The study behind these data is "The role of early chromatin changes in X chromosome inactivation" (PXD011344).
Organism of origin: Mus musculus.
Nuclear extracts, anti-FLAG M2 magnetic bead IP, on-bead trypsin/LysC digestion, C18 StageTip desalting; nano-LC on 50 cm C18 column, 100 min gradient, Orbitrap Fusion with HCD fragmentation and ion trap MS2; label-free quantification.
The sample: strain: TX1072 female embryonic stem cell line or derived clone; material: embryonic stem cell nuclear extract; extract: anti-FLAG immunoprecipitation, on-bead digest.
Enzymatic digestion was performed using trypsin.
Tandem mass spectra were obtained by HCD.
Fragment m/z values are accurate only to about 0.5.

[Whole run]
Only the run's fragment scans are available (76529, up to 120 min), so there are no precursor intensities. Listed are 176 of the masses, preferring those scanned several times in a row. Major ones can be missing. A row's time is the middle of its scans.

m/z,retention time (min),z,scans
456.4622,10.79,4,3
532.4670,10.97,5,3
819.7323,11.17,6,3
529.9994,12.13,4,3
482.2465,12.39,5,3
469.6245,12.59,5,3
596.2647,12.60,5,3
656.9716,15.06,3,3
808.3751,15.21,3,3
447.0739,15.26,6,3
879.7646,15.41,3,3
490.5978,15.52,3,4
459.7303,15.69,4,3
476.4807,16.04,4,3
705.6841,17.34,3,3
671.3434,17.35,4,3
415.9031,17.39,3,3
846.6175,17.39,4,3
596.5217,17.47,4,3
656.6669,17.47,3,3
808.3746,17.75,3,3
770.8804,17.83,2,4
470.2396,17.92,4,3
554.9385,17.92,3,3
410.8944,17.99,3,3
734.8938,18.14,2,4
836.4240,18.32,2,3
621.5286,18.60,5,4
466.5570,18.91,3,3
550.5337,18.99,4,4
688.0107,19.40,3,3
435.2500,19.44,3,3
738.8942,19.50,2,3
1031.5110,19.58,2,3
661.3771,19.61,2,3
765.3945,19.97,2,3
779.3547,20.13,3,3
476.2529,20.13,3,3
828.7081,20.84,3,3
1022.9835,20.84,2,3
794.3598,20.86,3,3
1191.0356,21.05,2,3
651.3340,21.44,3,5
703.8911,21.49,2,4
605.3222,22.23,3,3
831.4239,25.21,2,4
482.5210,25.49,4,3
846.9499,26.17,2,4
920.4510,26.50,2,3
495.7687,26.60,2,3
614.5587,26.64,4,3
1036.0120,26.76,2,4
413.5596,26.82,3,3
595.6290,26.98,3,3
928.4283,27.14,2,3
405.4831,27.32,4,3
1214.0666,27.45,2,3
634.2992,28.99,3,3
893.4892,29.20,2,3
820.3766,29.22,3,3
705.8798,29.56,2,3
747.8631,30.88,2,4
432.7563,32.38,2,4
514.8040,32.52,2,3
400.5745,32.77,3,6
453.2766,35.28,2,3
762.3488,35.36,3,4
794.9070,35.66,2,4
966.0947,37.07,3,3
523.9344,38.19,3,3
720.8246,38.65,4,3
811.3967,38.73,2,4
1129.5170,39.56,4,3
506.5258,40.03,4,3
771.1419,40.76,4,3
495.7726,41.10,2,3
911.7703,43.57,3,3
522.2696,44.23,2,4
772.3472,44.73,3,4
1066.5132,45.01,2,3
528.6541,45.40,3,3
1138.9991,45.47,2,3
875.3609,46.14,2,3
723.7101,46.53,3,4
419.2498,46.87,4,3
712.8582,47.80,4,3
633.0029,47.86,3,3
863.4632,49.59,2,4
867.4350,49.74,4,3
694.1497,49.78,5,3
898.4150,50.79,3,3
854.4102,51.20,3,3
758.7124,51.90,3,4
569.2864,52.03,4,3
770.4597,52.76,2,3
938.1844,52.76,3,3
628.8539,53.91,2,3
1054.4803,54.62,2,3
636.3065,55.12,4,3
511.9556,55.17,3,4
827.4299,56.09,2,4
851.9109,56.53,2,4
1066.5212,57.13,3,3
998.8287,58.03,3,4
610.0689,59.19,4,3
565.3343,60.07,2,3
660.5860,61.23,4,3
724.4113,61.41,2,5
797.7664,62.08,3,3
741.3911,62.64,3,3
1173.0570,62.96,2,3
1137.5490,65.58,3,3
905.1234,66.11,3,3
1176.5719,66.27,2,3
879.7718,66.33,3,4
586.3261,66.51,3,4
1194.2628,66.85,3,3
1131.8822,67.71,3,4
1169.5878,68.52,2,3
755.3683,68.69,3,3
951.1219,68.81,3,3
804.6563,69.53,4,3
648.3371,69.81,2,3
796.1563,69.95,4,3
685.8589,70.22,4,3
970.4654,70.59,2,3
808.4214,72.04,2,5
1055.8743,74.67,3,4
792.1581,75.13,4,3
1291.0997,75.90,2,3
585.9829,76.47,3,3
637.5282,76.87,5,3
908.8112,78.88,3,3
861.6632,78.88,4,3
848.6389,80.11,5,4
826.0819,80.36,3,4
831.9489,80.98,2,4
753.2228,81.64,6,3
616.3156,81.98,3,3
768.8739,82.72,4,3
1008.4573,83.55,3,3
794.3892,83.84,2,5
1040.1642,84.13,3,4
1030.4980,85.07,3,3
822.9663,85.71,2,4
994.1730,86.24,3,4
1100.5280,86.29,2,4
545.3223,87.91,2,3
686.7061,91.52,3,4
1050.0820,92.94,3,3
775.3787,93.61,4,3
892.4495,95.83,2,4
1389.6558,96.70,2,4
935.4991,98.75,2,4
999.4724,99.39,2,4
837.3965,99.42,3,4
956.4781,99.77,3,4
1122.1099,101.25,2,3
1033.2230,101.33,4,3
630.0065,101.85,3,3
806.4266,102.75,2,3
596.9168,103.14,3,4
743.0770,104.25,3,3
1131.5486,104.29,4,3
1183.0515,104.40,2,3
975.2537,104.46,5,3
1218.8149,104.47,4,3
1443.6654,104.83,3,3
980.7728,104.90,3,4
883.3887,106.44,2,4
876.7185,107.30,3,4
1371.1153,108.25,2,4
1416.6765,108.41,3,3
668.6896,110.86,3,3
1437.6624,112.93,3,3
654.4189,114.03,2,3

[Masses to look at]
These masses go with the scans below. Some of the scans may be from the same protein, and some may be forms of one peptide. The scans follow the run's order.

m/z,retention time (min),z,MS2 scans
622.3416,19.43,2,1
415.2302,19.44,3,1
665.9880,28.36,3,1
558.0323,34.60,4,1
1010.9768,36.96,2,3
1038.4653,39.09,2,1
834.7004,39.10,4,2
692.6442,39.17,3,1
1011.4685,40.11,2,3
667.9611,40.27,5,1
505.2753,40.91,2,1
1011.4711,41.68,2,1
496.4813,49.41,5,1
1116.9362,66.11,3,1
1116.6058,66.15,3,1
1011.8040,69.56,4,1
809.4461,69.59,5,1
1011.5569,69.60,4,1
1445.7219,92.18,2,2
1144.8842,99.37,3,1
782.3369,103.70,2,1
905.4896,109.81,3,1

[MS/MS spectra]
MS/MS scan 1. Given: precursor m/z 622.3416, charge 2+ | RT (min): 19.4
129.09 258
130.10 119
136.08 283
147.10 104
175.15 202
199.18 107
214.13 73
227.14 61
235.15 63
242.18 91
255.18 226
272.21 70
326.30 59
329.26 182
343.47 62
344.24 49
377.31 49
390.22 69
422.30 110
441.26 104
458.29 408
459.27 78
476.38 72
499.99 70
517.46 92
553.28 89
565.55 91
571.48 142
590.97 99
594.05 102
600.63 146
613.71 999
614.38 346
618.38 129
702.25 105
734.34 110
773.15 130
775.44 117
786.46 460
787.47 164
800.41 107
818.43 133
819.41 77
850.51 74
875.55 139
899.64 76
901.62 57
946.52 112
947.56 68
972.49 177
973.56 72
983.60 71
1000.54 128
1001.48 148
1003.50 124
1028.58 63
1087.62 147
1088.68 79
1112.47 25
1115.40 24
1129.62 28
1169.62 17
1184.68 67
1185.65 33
Best match: RSVDISLGGSPR [99%]
Assigned peaks: a(1) (129.09); y(1) (175.15); b(2)-NH3 (227.14); y(2)-NH3 (255.18); y(2) (272.21); b(3)-NH3 (326.30); b(4)-NH3 (441.26); b(4) (458.29); b(4) iso1 (459.27); b(5)-H2O (553.28); b(5) (571.48); prec-H2O^2+ (613.71); y(8) (786.46); y(8) iso1 (787.47); y(9) (901.62); b(10) (972.49); b(10) iso1 (973.56); y(10)-NH3 (983.60); y(10) (1000.54); y(11) (1087.62); y(11) iso1 (1088.68)

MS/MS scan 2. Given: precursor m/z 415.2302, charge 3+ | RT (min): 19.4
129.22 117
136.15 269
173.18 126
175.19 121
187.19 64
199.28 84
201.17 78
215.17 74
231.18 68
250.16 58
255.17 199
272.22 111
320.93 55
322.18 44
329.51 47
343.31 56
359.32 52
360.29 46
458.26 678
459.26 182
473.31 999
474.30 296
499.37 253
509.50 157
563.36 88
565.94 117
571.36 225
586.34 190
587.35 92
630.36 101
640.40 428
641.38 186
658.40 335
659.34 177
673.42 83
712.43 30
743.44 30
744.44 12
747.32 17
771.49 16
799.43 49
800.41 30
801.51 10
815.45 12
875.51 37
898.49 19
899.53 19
Same neutral mass as scan 1, at another charge and at about the same time. Shared peaks include that scan's b(4), b(5), y(1) and y(2).
Best match: RSVDISLGGSPR [99%]
Assigned peaks: a(1) (129.22); y(1) (175.19); y(2)-NH3 (255.17); y(2) (272.22); b(6)-H2O^2+ (320.93); b(3) (343.31); y(3) (359.32); b(4) (458.26); b(4) iso1 (459.26); y(5) (473.31); y(5) iso1 (474.30); b(5) (571.36); y(6) (586.34); y(6) iso1 (587.35); b(6)-H2O (640.40); b(6)-H2O iso1 (641.38); b(6) (658.40); b(6) iso1 (659.34); y(7) (673.42); b(7) (771.49)

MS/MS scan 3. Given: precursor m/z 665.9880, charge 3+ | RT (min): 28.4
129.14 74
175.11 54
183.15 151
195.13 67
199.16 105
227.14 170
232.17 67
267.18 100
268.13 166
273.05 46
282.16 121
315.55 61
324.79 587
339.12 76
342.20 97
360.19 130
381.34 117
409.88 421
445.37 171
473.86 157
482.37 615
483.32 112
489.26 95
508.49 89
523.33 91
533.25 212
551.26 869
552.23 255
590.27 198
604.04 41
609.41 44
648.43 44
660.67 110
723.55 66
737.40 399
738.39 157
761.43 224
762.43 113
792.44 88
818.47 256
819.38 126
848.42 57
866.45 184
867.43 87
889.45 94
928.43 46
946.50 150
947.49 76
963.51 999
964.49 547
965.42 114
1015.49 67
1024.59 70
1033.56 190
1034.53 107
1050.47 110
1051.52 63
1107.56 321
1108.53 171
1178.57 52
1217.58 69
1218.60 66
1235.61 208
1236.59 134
Best match: HGSPTAPIGAGSPEFTEQGR [99%]
Assigned peaks: y(1) (175.11); b(2) (195.13); y(2) (232.17); b(3) (282.16); b(7)^2+ (324.79); y(3)-H2O (342.20); y(3) (360.19); b(8)^2+ (381.34); b(9)^2+ (409.88); b(10)^2+ (445.37); b(11)^2+ (473.86); y(8)^2+ (482.37); y(4) (489.26); b(12)-H2O^2+ (508.49); a(6) (523.33); b(6)-H2O (533.25); b(6) (551.26); b(6) iso1 (552.23); y(5) or y(11)^2+ (590.27); y(12)-H2O^2+ (609.41); b(7) (648.43); y(14)^2+ (723.55); y(6) (737.40); y(6) iso1 (738.39); b(8) (761.43); b(8) iso1 (762.43); b(9) (818.47); b(9) iso1 (819.38); y(7)-H2O (848.42); y(7) (866.45); y(7) iso1 (867.43); b(10) (889.45); b(11)-H2O (928.43); b(11) (946.50); b(11) iso1 (947.49); y(8) (963.51); y(8) iso1 (964.49); b(12)-H2O (1015.49); b(12) (1033.56); b(12) iso1 (1034.53); y(9) (1050.47); y(9) iso1 (1051.52); y(10) (1107.56); y(10) iso1 (1108.53); y(11) (1178.57); y(12)-H2O (1217.58); y(12) (1235.61); y(12) iso1 (1236.59)

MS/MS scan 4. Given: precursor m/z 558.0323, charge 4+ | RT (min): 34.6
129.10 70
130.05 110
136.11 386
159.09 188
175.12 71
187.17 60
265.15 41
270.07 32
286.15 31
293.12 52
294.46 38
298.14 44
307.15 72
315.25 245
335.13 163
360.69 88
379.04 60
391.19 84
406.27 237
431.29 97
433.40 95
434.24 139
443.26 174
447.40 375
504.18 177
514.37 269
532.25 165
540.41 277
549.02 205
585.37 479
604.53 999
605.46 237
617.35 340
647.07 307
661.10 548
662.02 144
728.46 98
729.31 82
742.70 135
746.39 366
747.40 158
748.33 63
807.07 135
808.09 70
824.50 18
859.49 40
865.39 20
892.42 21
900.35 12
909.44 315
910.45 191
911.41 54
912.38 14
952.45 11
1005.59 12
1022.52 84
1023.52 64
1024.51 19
Best match: RAHRDGTVWQLYEWQQR [99%]
Assigned peaks: a(1) (129.10); immonium Y (136.11); immonium W (159.09); y(1) (175.12); y(2)-NH3 (286.15); b(9)^3+ (360.69); y(3) (431.29); b(8)^2+ (447.40); b(4)-NH3 (504.18); b(9)^2+ (540.41); b(10)^2+ (604.53); y(4) (617.35); b(11)^2+ (661.10); y(5)-H2O (728.46); b(12)^2+ (742.70); y(5) (746.39); y(5) iso1 (747.40); b(13)^2+ (807.07); y(6)-NH3 (892.42); y(6) (909.44); y(6) iso1 (910.45); y(7) (1022.52); y(7) iso1 (1023.52)

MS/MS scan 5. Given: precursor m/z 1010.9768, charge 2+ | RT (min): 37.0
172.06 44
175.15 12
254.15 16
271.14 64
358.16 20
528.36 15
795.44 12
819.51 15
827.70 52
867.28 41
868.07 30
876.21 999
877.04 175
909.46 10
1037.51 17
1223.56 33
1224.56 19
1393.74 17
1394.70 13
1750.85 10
Best match: NGVPPYGLGEQNGTNGYQR [99%]
Assigned peaks: b(2) (172.06); y(1) (175.15); b(3)-NH3 (254.15); b(3) (271.14); y(7) (795.44); y(15)^2+ (827.70); y(16)^2+ (876.21); y(8) (909.46); y(9) (1037.51); y(11) (1223.56); y(11) iso1 (1224.56); y(16) (1750.85)

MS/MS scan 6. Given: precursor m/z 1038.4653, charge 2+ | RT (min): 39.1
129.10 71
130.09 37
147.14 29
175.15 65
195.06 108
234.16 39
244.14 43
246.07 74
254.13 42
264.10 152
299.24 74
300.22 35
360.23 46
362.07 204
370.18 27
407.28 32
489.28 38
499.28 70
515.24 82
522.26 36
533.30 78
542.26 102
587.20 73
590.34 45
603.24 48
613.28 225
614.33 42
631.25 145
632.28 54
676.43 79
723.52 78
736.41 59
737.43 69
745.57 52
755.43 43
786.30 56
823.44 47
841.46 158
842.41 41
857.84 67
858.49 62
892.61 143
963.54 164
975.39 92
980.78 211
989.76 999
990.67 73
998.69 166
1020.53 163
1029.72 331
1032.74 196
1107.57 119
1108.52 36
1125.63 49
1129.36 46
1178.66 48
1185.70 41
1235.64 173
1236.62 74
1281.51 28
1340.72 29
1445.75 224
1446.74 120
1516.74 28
Against scan 3, this peptide measures about 79.97 Da heavier. The peaks in common include scan 3's y(3), y(4), y(6), y(8), y(10), y(11), y(12) and y(14)^2+. Moved by the same mass: that scan's b(3) to 362.07, b(6) to 631.25, b(8) to 841.46.
Best match: HGS(ph)PTAPIGAGSPEFTEQGR [98%]
Assigned peaks: y(1) (175.15); b(2) (195.06); b(3)-H3PO4 (264.10); y(3) (360.23); b(3) (362.07); y(4) (489.28); b(6)-H3PO4 (533.30); b(5)-H2O (542.26); y(5) (590.34); a(6) (603.24); b(6)-H2O (613.28); b(6)-H2O iso1 (614.33); b(6) (631.25); b(6) iso1 (632.28); y(14)^2+ (723.52); y(6) (737.43); b(16)-H3PO4^2+ (745.57); b(8)-H2O (823.44); b(8) (841.46); b(8) iso1 (842.41); y(18)-H3PO4^2+ (892.61); y(8) (963.54); prec-H3PO4^2+ (989.76); prec-H2O^2+ (1029.72); y(10) (1107.57); y(10) iso1 (1108.52); y(11) (1178.66); y(12) (1235.64); y(12) iso1 (1236.62); y(14) (1445.75); y(14) iso1 (1446.74); y(15) (1516.74)

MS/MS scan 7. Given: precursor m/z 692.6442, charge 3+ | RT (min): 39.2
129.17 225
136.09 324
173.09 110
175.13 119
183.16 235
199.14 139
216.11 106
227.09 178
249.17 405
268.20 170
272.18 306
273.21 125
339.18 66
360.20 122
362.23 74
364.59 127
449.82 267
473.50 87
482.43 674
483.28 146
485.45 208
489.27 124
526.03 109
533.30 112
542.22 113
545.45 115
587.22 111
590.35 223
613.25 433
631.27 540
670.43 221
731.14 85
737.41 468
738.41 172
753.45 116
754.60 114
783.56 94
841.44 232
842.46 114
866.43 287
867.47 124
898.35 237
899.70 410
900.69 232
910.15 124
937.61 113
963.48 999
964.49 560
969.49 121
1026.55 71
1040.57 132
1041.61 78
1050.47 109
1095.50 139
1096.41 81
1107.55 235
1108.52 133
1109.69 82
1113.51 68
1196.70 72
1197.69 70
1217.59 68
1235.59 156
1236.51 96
Same neutral mass as scan 6, in a different charge state and at about the same time. The peaks in common include scan 6's y(1), y(3), y(4), y(5), y(6), y(8), y(10) and y(12).
Best match: HGS(ph)PTAPIGAGSPEFTEQGR [98%]
Assigned peaks: y(1) (175.13); y(3) (360.20); b(3) (362.23); b(7)^2+ (364.59); b(9)^2+ (449.82); y(8)^2+ (482.43); b(10)^2+ (485.45); y(4) (489.27); y(9)^2+ (526.03); b(6)-H3PO4 (533.30); b(5)-H2O (542.22); y(10)-H2O^2+ (545.45); y(5) (590.35); b(6)-H2O (613.25); b(6) (631.27); b(14)^2+ (670.43); y(6) (737.41); y(6) iso1 (738.41); b(8) (841.44); b(8) iso1 (842.46); y(7) (866.43); y(7) iso1 (867.47); b(9) (898.35); y(8) (963.48); y(8) iso1 (964.49); b(10) (969.49); b(11) (1026.55); y(9) (1050.47); b(12)-H2O (1095.50); b(12)-H2O iso1 (1096.41); y(10) (1107.55); y(10) iso1 (1108.52); b(12) (1113.51); y(12)-H2O (1217.59); y(12) (1235.59); y(12) iso1 (1236.51)

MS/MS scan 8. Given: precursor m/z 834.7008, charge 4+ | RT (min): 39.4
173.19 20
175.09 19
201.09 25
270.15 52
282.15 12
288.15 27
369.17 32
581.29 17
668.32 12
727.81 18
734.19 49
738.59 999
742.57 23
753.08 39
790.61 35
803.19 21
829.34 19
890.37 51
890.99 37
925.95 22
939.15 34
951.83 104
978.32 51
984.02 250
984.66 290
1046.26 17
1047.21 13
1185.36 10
Best match: SISVPPSPSDIPPPGPPRPFPPRRPHTPAER [90%]
Assigned peaks: a(2) (173.19); y(1) (175.09); b(2) (201.09); b(3)-H2O (270.15); b(3) (288.15); b(4)-H2O (369.17); b(6) (581.29); b(7) (668.32); y(20)^3+ (753.08); y(26)^3+ (951.83); y(27)^3+ (984.02)

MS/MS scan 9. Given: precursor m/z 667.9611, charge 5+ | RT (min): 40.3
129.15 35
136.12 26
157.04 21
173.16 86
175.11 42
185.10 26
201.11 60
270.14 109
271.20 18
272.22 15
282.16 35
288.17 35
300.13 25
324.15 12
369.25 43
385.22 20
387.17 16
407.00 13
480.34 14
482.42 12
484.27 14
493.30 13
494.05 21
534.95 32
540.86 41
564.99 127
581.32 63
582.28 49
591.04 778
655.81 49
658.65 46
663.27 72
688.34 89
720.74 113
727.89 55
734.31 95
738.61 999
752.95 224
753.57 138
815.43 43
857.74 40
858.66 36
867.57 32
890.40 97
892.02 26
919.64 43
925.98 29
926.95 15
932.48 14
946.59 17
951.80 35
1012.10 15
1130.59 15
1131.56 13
Same neutral mass as scan 8, at another charge. Recurring here: scan 8's b(2), b(3), b(6), y(1), y(20)^3+ and y(26)^3+.
Best match: SISVPPSPSDIPPPGPPRPFPPRRPHTPAER [99%]
Assigned peaks: y(1)-H2O (157.04); a(2) (173.16); y(1) (175.11); b(2) (201.11); b(3)-H2O (270.14); b(3) (288.17); b(4)-H2O (369.25); b(5) (484.27); b(6) (581.32); y(17)^3+ (655.81); y(18)^3+ (688.34); y(19)^3+ (720.74); y(20)^3+ (752.95); y(24)^3+ or b(18)^2+ (890.40); y(26)^3+ (951.80)

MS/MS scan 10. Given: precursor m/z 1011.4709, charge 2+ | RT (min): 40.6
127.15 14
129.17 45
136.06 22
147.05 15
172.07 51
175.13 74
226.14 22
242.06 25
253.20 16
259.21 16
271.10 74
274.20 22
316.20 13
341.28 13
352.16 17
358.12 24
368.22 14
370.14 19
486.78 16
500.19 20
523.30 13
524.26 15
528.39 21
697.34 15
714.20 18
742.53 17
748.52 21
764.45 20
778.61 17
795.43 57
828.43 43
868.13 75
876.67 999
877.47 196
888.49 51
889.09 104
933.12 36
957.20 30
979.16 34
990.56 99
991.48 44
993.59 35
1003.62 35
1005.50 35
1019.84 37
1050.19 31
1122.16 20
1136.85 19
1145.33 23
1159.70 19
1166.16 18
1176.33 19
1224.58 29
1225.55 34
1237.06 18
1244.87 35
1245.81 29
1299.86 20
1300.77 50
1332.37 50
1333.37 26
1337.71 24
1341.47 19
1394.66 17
Compared with scan 5, this peptide measures about 0.99 Da heavier. The peaks in common include that scan's b(2), b(3), y(1), y(7) and y(16)^2+.
Best match: NGVPPYGLGEQN(deam)GTNGYQR [80%] / NGVPPYGLGEQ(deam)NGTNGYQR [10%] / NGVPPYGLGEQNGTN(deam)GYQR [5%]
Positional isomers that this scan does not fully resolve.
Assigned peaks under the best match: immonium Y (136.06); b(2) (172.07); y(1) (175.13); b(3) (271.10); y(4) (523.30); y(7) (795.43); y(16)^2+ (876.67); y(11) (1224.58); y(12) (1337.71)

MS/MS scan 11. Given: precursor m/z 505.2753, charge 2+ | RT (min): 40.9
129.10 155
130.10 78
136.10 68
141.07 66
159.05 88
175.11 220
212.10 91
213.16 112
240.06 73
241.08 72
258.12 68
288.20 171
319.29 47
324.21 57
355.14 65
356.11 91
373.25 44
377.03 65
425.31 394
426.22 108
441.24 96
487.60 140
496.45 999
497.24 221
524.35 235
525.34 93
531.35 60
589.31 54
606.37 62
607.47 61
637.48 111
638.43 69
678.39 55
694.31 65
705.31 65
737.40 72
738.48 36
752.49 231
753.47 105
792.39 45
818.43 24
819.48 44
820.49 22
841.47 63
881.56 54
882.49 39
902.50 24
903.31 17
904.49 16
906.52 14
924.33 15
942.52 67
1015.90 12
Best match: QEDLVHIR [99%]
Assigned peaks: y(1) (175.11); b(2)-H2O (240.06); b(2) (258.12); y(2) (288.20); y(5)^2+ (319.29); b(3)-H2O (355.14); b(3)-NH3 (356.11); b(3) (373.25); y(3) (425.31); y(3) iso1 (426.22); y(7)^2+ (441.24); prec-H2O^2+ (496.45); y(4) (524.35); y(4) iso1 (525.34); y(5) (637.48); b(6)-NH3 (705.31); y(6) (752.49); y(6) iso1 (753.47); b(7)-NH3 (818.43); y(7) (881.56); y(7) iso1 (882.49)

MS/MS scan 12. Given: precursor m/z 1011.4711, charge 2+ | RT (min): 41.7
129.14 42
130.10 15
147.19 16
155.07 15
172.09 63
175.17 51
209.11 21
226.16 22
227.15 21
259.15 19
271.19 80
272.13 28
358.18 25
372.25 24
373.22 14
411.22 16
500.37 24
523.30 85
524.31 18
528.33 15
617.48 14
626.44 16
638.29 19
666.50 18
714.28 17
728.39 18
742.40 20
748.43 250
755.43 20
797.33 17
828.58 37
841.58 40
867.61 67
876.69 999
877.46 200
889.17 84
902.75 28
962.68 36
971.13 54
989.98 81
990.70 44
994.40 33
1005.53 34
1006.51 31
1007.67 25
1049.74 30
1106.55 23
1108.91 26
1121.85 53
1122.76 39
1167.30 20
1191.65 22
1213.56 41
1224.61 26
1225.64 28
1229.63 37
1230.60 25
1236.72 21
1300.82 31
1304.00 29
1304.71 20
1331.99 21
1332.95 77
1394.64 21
Against scan 5, this peptide measures about 0.99 Da heavier. The peaks in common include that scan's b(2), b(3), y(1) and y(16)^2+.
Best match: NGVPPYGLGEQNGTN(deam)GYQR [70%] / NGVPPYGLGEQNGTNGYQ(deam)R [10%] / NGVPPYGLGEQN(deam)GTNGYQR [5%]
Positional isomers that this scan does not fully resolve.
Assigned peaks under the best match: b(2)-NH3 (155.07); b(2) (172.09); y(1) (175.17); b(3) (271.19); y(4) (523.30); y(4) iso1 (524.31); y(5) (638.29); y(16)^2+ (876.69); y(11) (1224.61); y(13) (1394.64)

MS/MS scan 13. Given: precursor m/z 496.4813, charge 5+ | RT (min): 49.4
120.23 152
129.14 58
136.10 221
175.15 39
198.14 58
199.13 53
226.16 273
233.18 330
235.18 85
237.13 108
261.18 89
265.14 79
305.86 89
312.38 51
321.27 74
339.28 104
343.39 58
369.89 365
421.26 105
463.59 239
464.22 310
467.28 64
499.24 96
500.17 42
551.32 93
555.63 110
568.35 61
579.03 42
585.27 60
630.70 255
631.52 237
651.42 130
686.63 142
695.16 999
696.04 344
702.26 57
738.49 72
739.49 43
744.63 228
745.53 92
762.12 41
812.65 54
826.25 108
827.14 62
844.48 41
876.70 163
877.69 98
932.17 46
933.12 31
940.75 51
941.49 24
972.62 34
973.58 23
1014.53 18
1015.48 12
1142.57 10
Best match: LFPQLQTYVPYRPHPPQLRK [90%]
Assigned peaks: immonium F (120.23); y(1)-H2O (129.14); immonium Y (136.10); a(2) (233.18); b(2) (261.18); y(5)^2+ (321.27); y(6)^2+ (369.89); y(11)^3+ (463.59); y(13)^3+ (551.32); y(11)^2+ (695.16); y(6) (738.49); y(6) iso1 (739.49); y(12)^2+ (744.63); y(13)^2+ (826.25); y(14)^2+ (876.70); y(15)^2+ (940.75); y(8) (972.62)

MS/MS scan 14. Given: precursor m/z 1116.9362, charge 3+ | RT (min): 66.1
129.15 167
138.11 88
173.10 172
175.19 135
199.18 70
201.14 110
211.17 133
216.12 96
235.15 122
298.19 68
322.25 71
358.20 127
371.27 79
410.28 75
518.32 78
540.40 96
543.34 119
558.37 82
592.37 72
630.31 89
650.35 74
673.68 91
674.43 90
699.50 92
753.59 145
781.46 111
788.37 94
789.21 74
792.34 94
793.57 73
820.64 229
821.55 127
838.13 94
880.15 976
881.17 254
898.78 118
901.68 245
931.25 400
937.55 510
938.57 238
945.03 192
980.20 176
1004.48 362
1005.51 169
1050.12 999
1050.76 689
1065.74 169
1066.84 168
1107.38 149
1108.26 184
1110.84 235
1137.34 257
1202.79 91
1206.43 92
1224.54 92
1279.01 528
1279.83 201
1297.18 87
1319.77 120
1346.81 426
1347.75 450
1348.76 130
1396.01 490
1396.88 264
Best match: TVPLFPHPSVPSLSPTESKPALQPSPPTSPVR at M+1 [80%]
Assigned peaks: a(2) (173.10); y(1) (175.19); b(2) (201.14); b(3) (298.19); y(3) (371.27); b(5)-H2O (540.40); b(5) (558.37); y(7) (753.59); y(15)^2+ (781.46); b(7) (792.34); b(16)-H2O^2+ or y(24)^3+ (820.64); y(26)^3+ (898.78); y(27)^3+ (931.25); y(9) (937.55); y(9) iso1 (938.57); y(18)^2+ (945.03); b(20)^2+ or y(30)^3+ (1050.12); y(10) (1065.74); prec-H2O^3+ (1110.84); y(22)^2+ (1137.34); b(23)^2+ (1206.43); y(25)^2+ (1279.01); y(13) (1346.81); y(27)^2+ (1396.01)

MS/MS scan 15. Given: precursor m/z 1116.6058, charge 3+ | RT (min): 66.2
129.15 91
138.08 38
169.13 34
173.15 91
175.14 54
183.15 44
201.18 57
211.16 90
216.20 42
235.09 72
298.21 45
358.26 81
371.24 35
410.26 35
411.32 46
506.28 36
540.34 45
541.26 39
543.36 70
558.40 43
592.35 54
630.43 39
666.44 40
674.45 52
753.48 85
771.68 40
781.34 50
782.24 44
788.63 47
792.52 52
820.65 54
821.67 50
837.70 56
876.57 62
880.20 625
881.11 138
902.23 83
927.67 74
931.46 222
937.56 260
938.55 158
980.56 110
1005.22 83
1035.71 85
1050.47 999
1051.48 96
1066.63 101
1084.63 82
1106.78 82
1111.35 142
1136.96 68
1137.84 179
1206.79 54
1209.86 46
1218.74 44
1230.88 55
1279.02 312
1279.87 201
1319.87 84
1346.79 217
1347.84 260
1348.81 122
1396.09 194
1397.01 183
Best match: TVPLFPHPSVPSLSPTESKPALQPSPPTSPVR [90%]
Assigned peaks: a(2) (173.15); y(1) (175.14); b(2)-H2O (183.15); b(2) (201.18); b(3) (298.21); y(3) (371.24); b(4) (411.32); b(5)-H2O (540.34); b(5) (558.40); y(7) (753.48); b(7) (792.52); y(9) (937.56); y(9) iso1 (938.55); b(20)^2+ (1050.47); y(25)^2+ (1279.02); y(13) (1346.79); y(27)^2+ (1396.09)

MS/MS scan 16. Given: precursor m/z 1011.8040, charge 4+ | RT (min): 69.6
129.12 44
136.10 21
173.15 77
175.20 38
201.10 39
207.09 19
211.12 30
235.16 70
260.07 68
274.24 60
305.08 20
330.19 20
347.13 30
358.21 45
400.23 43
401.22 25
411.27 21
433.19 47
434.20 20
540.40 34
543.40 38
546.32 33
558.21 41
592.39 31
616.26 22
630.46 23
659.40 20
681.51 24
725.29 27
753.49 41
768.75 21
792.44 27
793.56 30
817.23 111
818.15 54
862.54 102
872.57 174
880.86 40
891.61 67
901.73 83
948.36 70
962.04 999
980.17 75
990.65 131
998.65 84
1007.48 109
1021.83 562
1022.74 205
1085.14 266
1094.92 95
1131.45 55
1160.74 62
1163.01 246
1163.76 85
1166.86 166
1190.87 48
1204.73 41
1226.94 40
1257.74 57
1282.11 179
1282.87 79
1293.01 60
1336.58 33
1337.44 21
Best match: TVPLFPHPSVPSLSPTESKPALQPSPPTSPVRTPLEVR at M+1 [90%]
Assigned peaks: a(2) (173.15); y(1) (175.20); b(2) (201.10); y(2) (274.24); b(4) (411.27); b(5)-H2O (540.40); b(5) (558.21); b(12)^2+ (630.46); b(7) (792.44); y(15)^2+ (817.23); y(24)^3+ (862.54); y(28)^3+ (990.65); prec-H2O^4+ (1007.48); y(19)^2+ (1021.83); y(33)^3+ (1163.01); y(36)^3+ (1282.11); y(24)^2+ (1293.01)

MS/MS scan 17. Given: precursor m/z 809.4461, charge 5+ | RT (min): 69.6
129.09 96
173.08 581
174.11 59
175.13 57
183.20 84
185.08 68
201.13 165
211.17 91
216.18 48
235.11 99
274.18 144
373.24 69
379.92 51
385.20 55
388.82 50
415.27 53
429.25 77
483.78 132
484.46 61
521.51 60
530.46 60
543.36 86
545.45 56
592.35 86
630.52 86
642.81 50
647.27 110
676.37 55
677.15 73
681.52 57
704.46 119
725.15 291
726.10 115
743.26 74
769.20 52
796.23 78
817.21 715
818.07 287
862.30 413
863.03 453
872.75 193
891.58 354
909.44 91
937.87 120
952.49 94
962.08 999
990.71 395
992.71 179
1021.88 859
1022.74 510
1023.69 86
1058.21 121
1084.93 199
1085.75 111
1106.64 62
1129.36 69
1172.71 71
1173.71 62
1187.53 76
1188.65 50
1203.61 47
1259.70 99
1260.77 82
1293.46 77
Best match: TVPLFPHPSVPSLSPTESKPALQPSPPTSPVRTPLEVR [99%]
Assigned peaks: a(2) (173.08); b(2)-H2O (183.20); b(2) (201.13); y(2) (274.18); y(3)-H2O (385.20); b(12)^2+ (630.52); y(12)^2+ (676.37); y(19)^3+ (681.52); y(13)^2+ (725.15); y(22)^3+ (796.23); y(15)^2+ (817.21); y(24)^3+ (862.30); y(25)^3+ (891.58); b(18)^2+ or y(17)^2+ (937.87); y(8)-NH3 or y(27)-NH3^3+ (952.49); y(28)^3+ (990.71); b(19)-H2O^2+ (992.71); y(19)^2+ (1021.88); y(21)^2+ (1129.36); b(11) (1172.71); b(11) iso1 (1173.71); b(12) (1259.70); b(12) iso1 (1260.77)

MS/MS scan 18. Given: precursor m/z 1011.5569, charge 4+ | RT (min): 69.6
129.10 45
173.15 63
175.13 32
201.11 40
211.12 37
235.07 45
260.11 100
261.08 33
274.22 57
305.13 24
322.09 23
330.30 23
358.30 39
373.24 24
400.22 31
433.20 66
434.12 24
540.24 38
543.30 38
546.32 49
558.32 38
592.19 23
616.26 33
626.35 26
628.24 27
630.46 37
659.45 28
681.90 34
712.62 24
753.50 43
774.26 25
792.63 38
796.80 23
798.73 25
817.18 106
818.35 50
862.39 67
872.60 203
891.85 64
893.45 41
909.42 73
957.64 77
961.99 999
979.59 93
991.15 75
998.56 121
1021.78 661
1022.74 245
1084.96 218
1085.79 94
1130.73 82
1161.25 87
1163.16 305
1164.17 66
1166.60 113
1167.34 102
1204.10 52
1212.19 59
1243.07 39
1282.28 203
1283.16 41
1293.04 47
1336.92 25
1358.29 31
The same neutral mass as scan 17, in a different charge state and at about the same time. Recurring here: that scan's b(2), b(12)^2+, y(2), y(15)^2+ and y(19)^2+.
Best match: TVPLFPHPSVPSLSPTESKPALQPSPPTSPVRTPLEVR [90%]
Assigned peaks: a(2) (173.15); y(1) (175.13); b(2) (201.11); y(2) (274.22); b(5)-H2O (540.24); b(5) (558.32); b(12)^2+ (630.46); b(7) (792.63); y(15)^2+ (817.18); y(19)^2+ (1021.78); y(32)^3+ (1130.73)

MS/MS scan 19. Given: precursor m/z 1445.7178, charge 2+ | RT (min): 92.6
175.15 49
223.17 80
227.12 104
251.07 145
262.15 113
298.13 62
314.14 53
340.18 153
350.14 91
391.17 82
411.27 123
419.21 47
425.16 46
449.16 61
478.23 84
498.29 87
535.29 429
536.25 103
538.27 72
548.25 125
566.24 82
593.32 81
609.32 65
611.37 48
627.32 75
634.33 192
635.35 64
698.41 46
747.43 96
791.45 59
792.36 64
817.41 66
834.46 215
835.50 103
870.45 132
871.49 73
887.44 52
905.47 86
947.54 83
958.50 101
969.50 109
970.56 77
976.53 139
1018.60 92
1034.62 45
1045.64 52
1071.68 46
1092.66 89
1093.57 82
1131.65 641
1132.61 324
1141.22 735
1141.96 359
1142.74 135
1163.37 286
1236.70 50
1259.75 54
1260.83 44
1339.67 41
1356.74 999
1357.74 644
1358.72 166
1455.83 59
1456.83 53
Best match: SYVSEPELASLSGDVPQPSLSLVGSESR [99%]
Assigned peaks: y(1) (175.15); a(2) (223.17); b(2) (251.07); y(2) (262.15); b(3) (350.14); y(3) (391.17); b(4)-H2O (419.21); y(4) (478.23); y(5) (535.29); y(5) iso1 (536.25); a(5) (538.27); b(5)-H2O (548.25); b(5) (566.24); y(6) (634.33); y(7) (747.43); b(7) (792.36); y(8)-NH3 (817.41); y(8) (834.46); y(8) iso1 (835.50); b(8)-H2O (887.44); b(8) (905.47); y(9) (947.54); b(9)-H2O (958.50); b(9) (976.53); y(10) (1034.62); b(10)-H2O (1045.64); y(11) (1131.65); y(11) iso1 (1132.61); y(23)^2+ (1163.37); y(12) (1259.75); y(12) iso1 (1260.83); y(13)-NH3 (1339.67); y(13) (1356.74); y(13) iso1 (1357.74); y(14) (1455.83); y(14) iso1 (1456.83)

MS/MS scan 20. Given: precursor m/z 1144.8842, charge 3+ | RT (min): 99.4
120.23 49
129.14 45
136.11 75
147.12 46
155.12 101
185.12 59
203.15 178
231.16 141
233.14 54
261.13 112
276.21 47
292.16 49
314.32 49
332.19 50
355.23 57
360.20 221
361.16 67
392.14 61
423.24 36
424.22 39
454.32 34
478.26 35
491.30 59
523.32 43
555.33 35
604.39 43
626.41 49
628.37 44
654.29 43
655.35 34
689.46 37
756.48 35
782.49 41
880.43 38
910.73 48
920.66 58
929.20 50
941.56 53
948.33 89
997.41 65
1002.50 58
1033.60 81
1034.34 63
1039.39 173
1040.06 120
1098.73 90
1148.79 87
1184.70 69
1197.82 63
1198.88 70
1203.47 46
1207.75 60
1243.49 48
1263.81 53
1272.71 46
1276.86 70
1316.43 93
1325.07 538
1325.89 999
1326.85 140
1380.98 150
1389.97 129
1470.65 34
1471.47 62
Best match: VMEMYQPSAVVLQCGADSLSGDRLGCFNLTVK at M+1 [65%] / VMEMYQ(deam)PSAVVLQCGADSLSGDRLGCFNLTVK [10%] / VMEMYQPSAVVLQ(deam)CGADSLSGDRLGCFNLTVK [5%]
Assigned peaks under the best match: immonium F (120.23); y(1)-H2O (129.14); immonium Y (136.11); y(1) (147.12); a(2) (203.15); b(2) (231.16); a(3) (332.19); b(3) (360.20); b(3) iso1 (361.16); b(4) (491.30); b(5) (654.29); b(6) (782.49); b(8)-H2O (948.33); y(20)-H2O^2+ (1033.60); y(21)^2+ (1098.73); y(22)^2+ (1148.79); y(26)^2+ (1325.89); y(27)-H2O^2+ (1380.98); y(27)^2+ (1389.97); y(28)^2+ (1471.47)

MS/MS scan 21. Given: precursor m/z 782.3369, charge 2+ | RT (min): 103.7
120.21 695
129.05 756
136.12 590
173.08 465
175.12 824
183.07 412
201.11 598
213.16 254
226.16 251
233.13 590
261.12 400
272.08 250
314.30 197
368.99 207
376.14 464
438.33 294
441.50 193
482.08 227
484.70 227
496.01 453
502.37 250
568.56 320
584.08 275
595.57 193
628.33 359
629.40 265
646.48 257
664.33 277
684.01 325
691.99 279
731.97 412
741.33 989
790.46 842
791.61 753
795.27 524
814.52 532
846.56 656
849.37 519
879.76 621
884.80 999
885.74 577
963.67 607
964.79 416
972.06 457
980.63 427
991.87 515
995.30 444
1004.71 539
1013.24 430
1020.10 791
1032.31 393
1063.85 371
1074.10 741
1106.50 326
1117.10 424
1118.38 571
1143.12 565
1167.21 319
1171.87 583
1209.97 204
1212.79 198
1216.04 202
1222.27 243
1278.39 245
Best match: no confident match

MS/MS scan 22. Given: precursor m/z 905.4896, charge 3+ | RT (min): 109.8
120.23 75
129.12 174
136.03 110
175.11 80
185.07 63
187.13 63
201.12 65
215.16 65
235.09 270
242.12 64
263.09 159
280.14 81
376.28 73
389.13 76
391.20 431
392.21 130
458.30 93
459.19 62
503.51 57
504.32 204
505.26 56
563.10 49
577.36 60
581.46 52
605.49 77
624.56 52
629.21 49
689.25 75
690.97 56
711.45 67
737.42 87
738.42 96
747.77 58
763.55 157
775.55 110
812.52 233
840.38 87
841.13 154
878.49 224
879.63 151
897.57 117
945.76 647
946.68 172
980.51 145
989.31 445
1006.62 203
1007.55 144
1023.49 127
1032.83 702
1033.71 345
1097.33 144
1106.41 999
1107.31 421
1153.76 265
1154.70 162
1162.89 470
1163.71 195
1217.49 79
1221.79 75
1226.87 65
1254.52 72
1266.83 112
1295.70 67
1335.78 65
Best match: DFQLFSSPLGKDLLFKDSAFGLLR [99%]
Assigned peaks: immonium F (120.23); y(1) (175.11); y(3)^2+ (201.12); a(2) (235.09); b(2) (263.09); b(3) (391.20); b(3) iso1 (392.21); y(4) (458.30); b(4) (504.32); b(4) iso1 (505.26); y(10)^2+ (577.36); y(5) (605.49); b(6) (738.42); y(7) (763.55); y(21)^3+ (775.55); y(15)^2+ (840.38); y(8) (878.49); y(8) iso1 (879.63); y(17)^2+ (945.76); y(18)^2+ (989.31); y(9) (1006.62); y(9) iso1 (1007.55); y(19)^2+ (1032.83); y(20)-H2O^2+ (1097.33); y(20)^2+ (1106.41); y(10) (1153.76); y(10) iso1 (1154.70); y(21)^2+ (1162.89); y(22)^2+ (1226.87); y(11) (1266.83); b(12) (1335.78)

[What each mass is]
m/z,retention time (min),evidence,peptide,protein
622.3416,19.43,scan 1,RSVDISLGGSPR,Plekha7
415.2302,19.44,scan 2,RSVDISLGGSPR,Plekha7
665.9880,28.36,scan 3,HGSPTAPIGAGSPEFTEQGR,Plekha7
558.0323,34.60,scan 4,RAHRDGTVWQLYEWQQR,Plekha7
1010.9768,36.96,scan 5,NGVPPYGLGEQNGTNGYQR,Plekha7
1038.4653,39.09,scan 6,HGS(ph)PTAPIGAGSPEFTEQGR,Plekha7
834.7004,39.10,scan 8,SISVPPSPSDIPPPGPPRPFPPRRPHTPAER,Plekha7
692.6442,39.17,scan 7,HGS(ph)PTAPIGAGSPEFTEQGR,Plekha7
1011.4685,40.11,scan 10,NGVPPYGLGEQN(deam)GTNGYQR (site uncertain),Plekha7
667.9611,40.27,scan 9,SISVPPSPSDIPPPGPPRPFPPRRPHTPAER,Plekha7
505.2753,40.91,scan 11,QEDLVHIR,Plekha7
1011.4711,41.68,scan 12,NGVPPYGLGEQNGTN(deam)GYQR (site uncertain),Plekha7
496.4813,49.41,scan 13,LFPQLQTYVPYRPHPPQLRK,Plekha7
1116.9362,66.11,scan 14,TVPLFPHPSVPSLSPTESKPALQPSPPTSPVR at M+1 (uncertain),"Plekha7, if the peptide is right"
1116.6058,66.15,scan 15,TVPLFPHPSVPSLSPTESKPALQPSPPTSPVR,Plekha7
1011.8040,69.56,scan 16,TVPLFPHPSVPSLSPTESKPALQPSPPTSPVRTPLEVR at M+1,Plekha7
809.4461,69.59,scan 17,TVPLFPHPSVPSLSPTESKPALQPSPPTSPVRTPLEVR,Plekha7
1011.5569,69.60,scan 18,TVPLFPHPSVPSLSPTESKPALQPSPPTSPVRTPLEVR,Plekha7
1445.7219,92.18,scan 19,SYVSEPELASLSGDVPQPSLSLVGSESR,Plekha7
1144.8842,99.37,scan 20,VMEMYQPSAVVLQCGADSLSGDRLGCFNLTVK at M+1 (uncertain),"Hdac2, if the peptide is right"
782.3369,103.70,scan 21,not assigned,-
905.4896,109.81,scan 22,DFQLFSSPLGKDLLFKDSAFGLLR,Tf

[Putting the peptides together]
- Scans 1, 2, 3, 4, 5, 6, 7, 8, 9, 10, 11, 12, 13, 15, 16, 17, 18 and 19: 10 peptides of Pleckstrin homology domain-containing family A member 7 (Plekha7, Q3UIL6). These scans cover residues 393-411, 510-526, 531-550, 560-590, 600-611, 751-758, 840-897 and 980-1007 of its 1118 residues. Scan 14 may belong here too.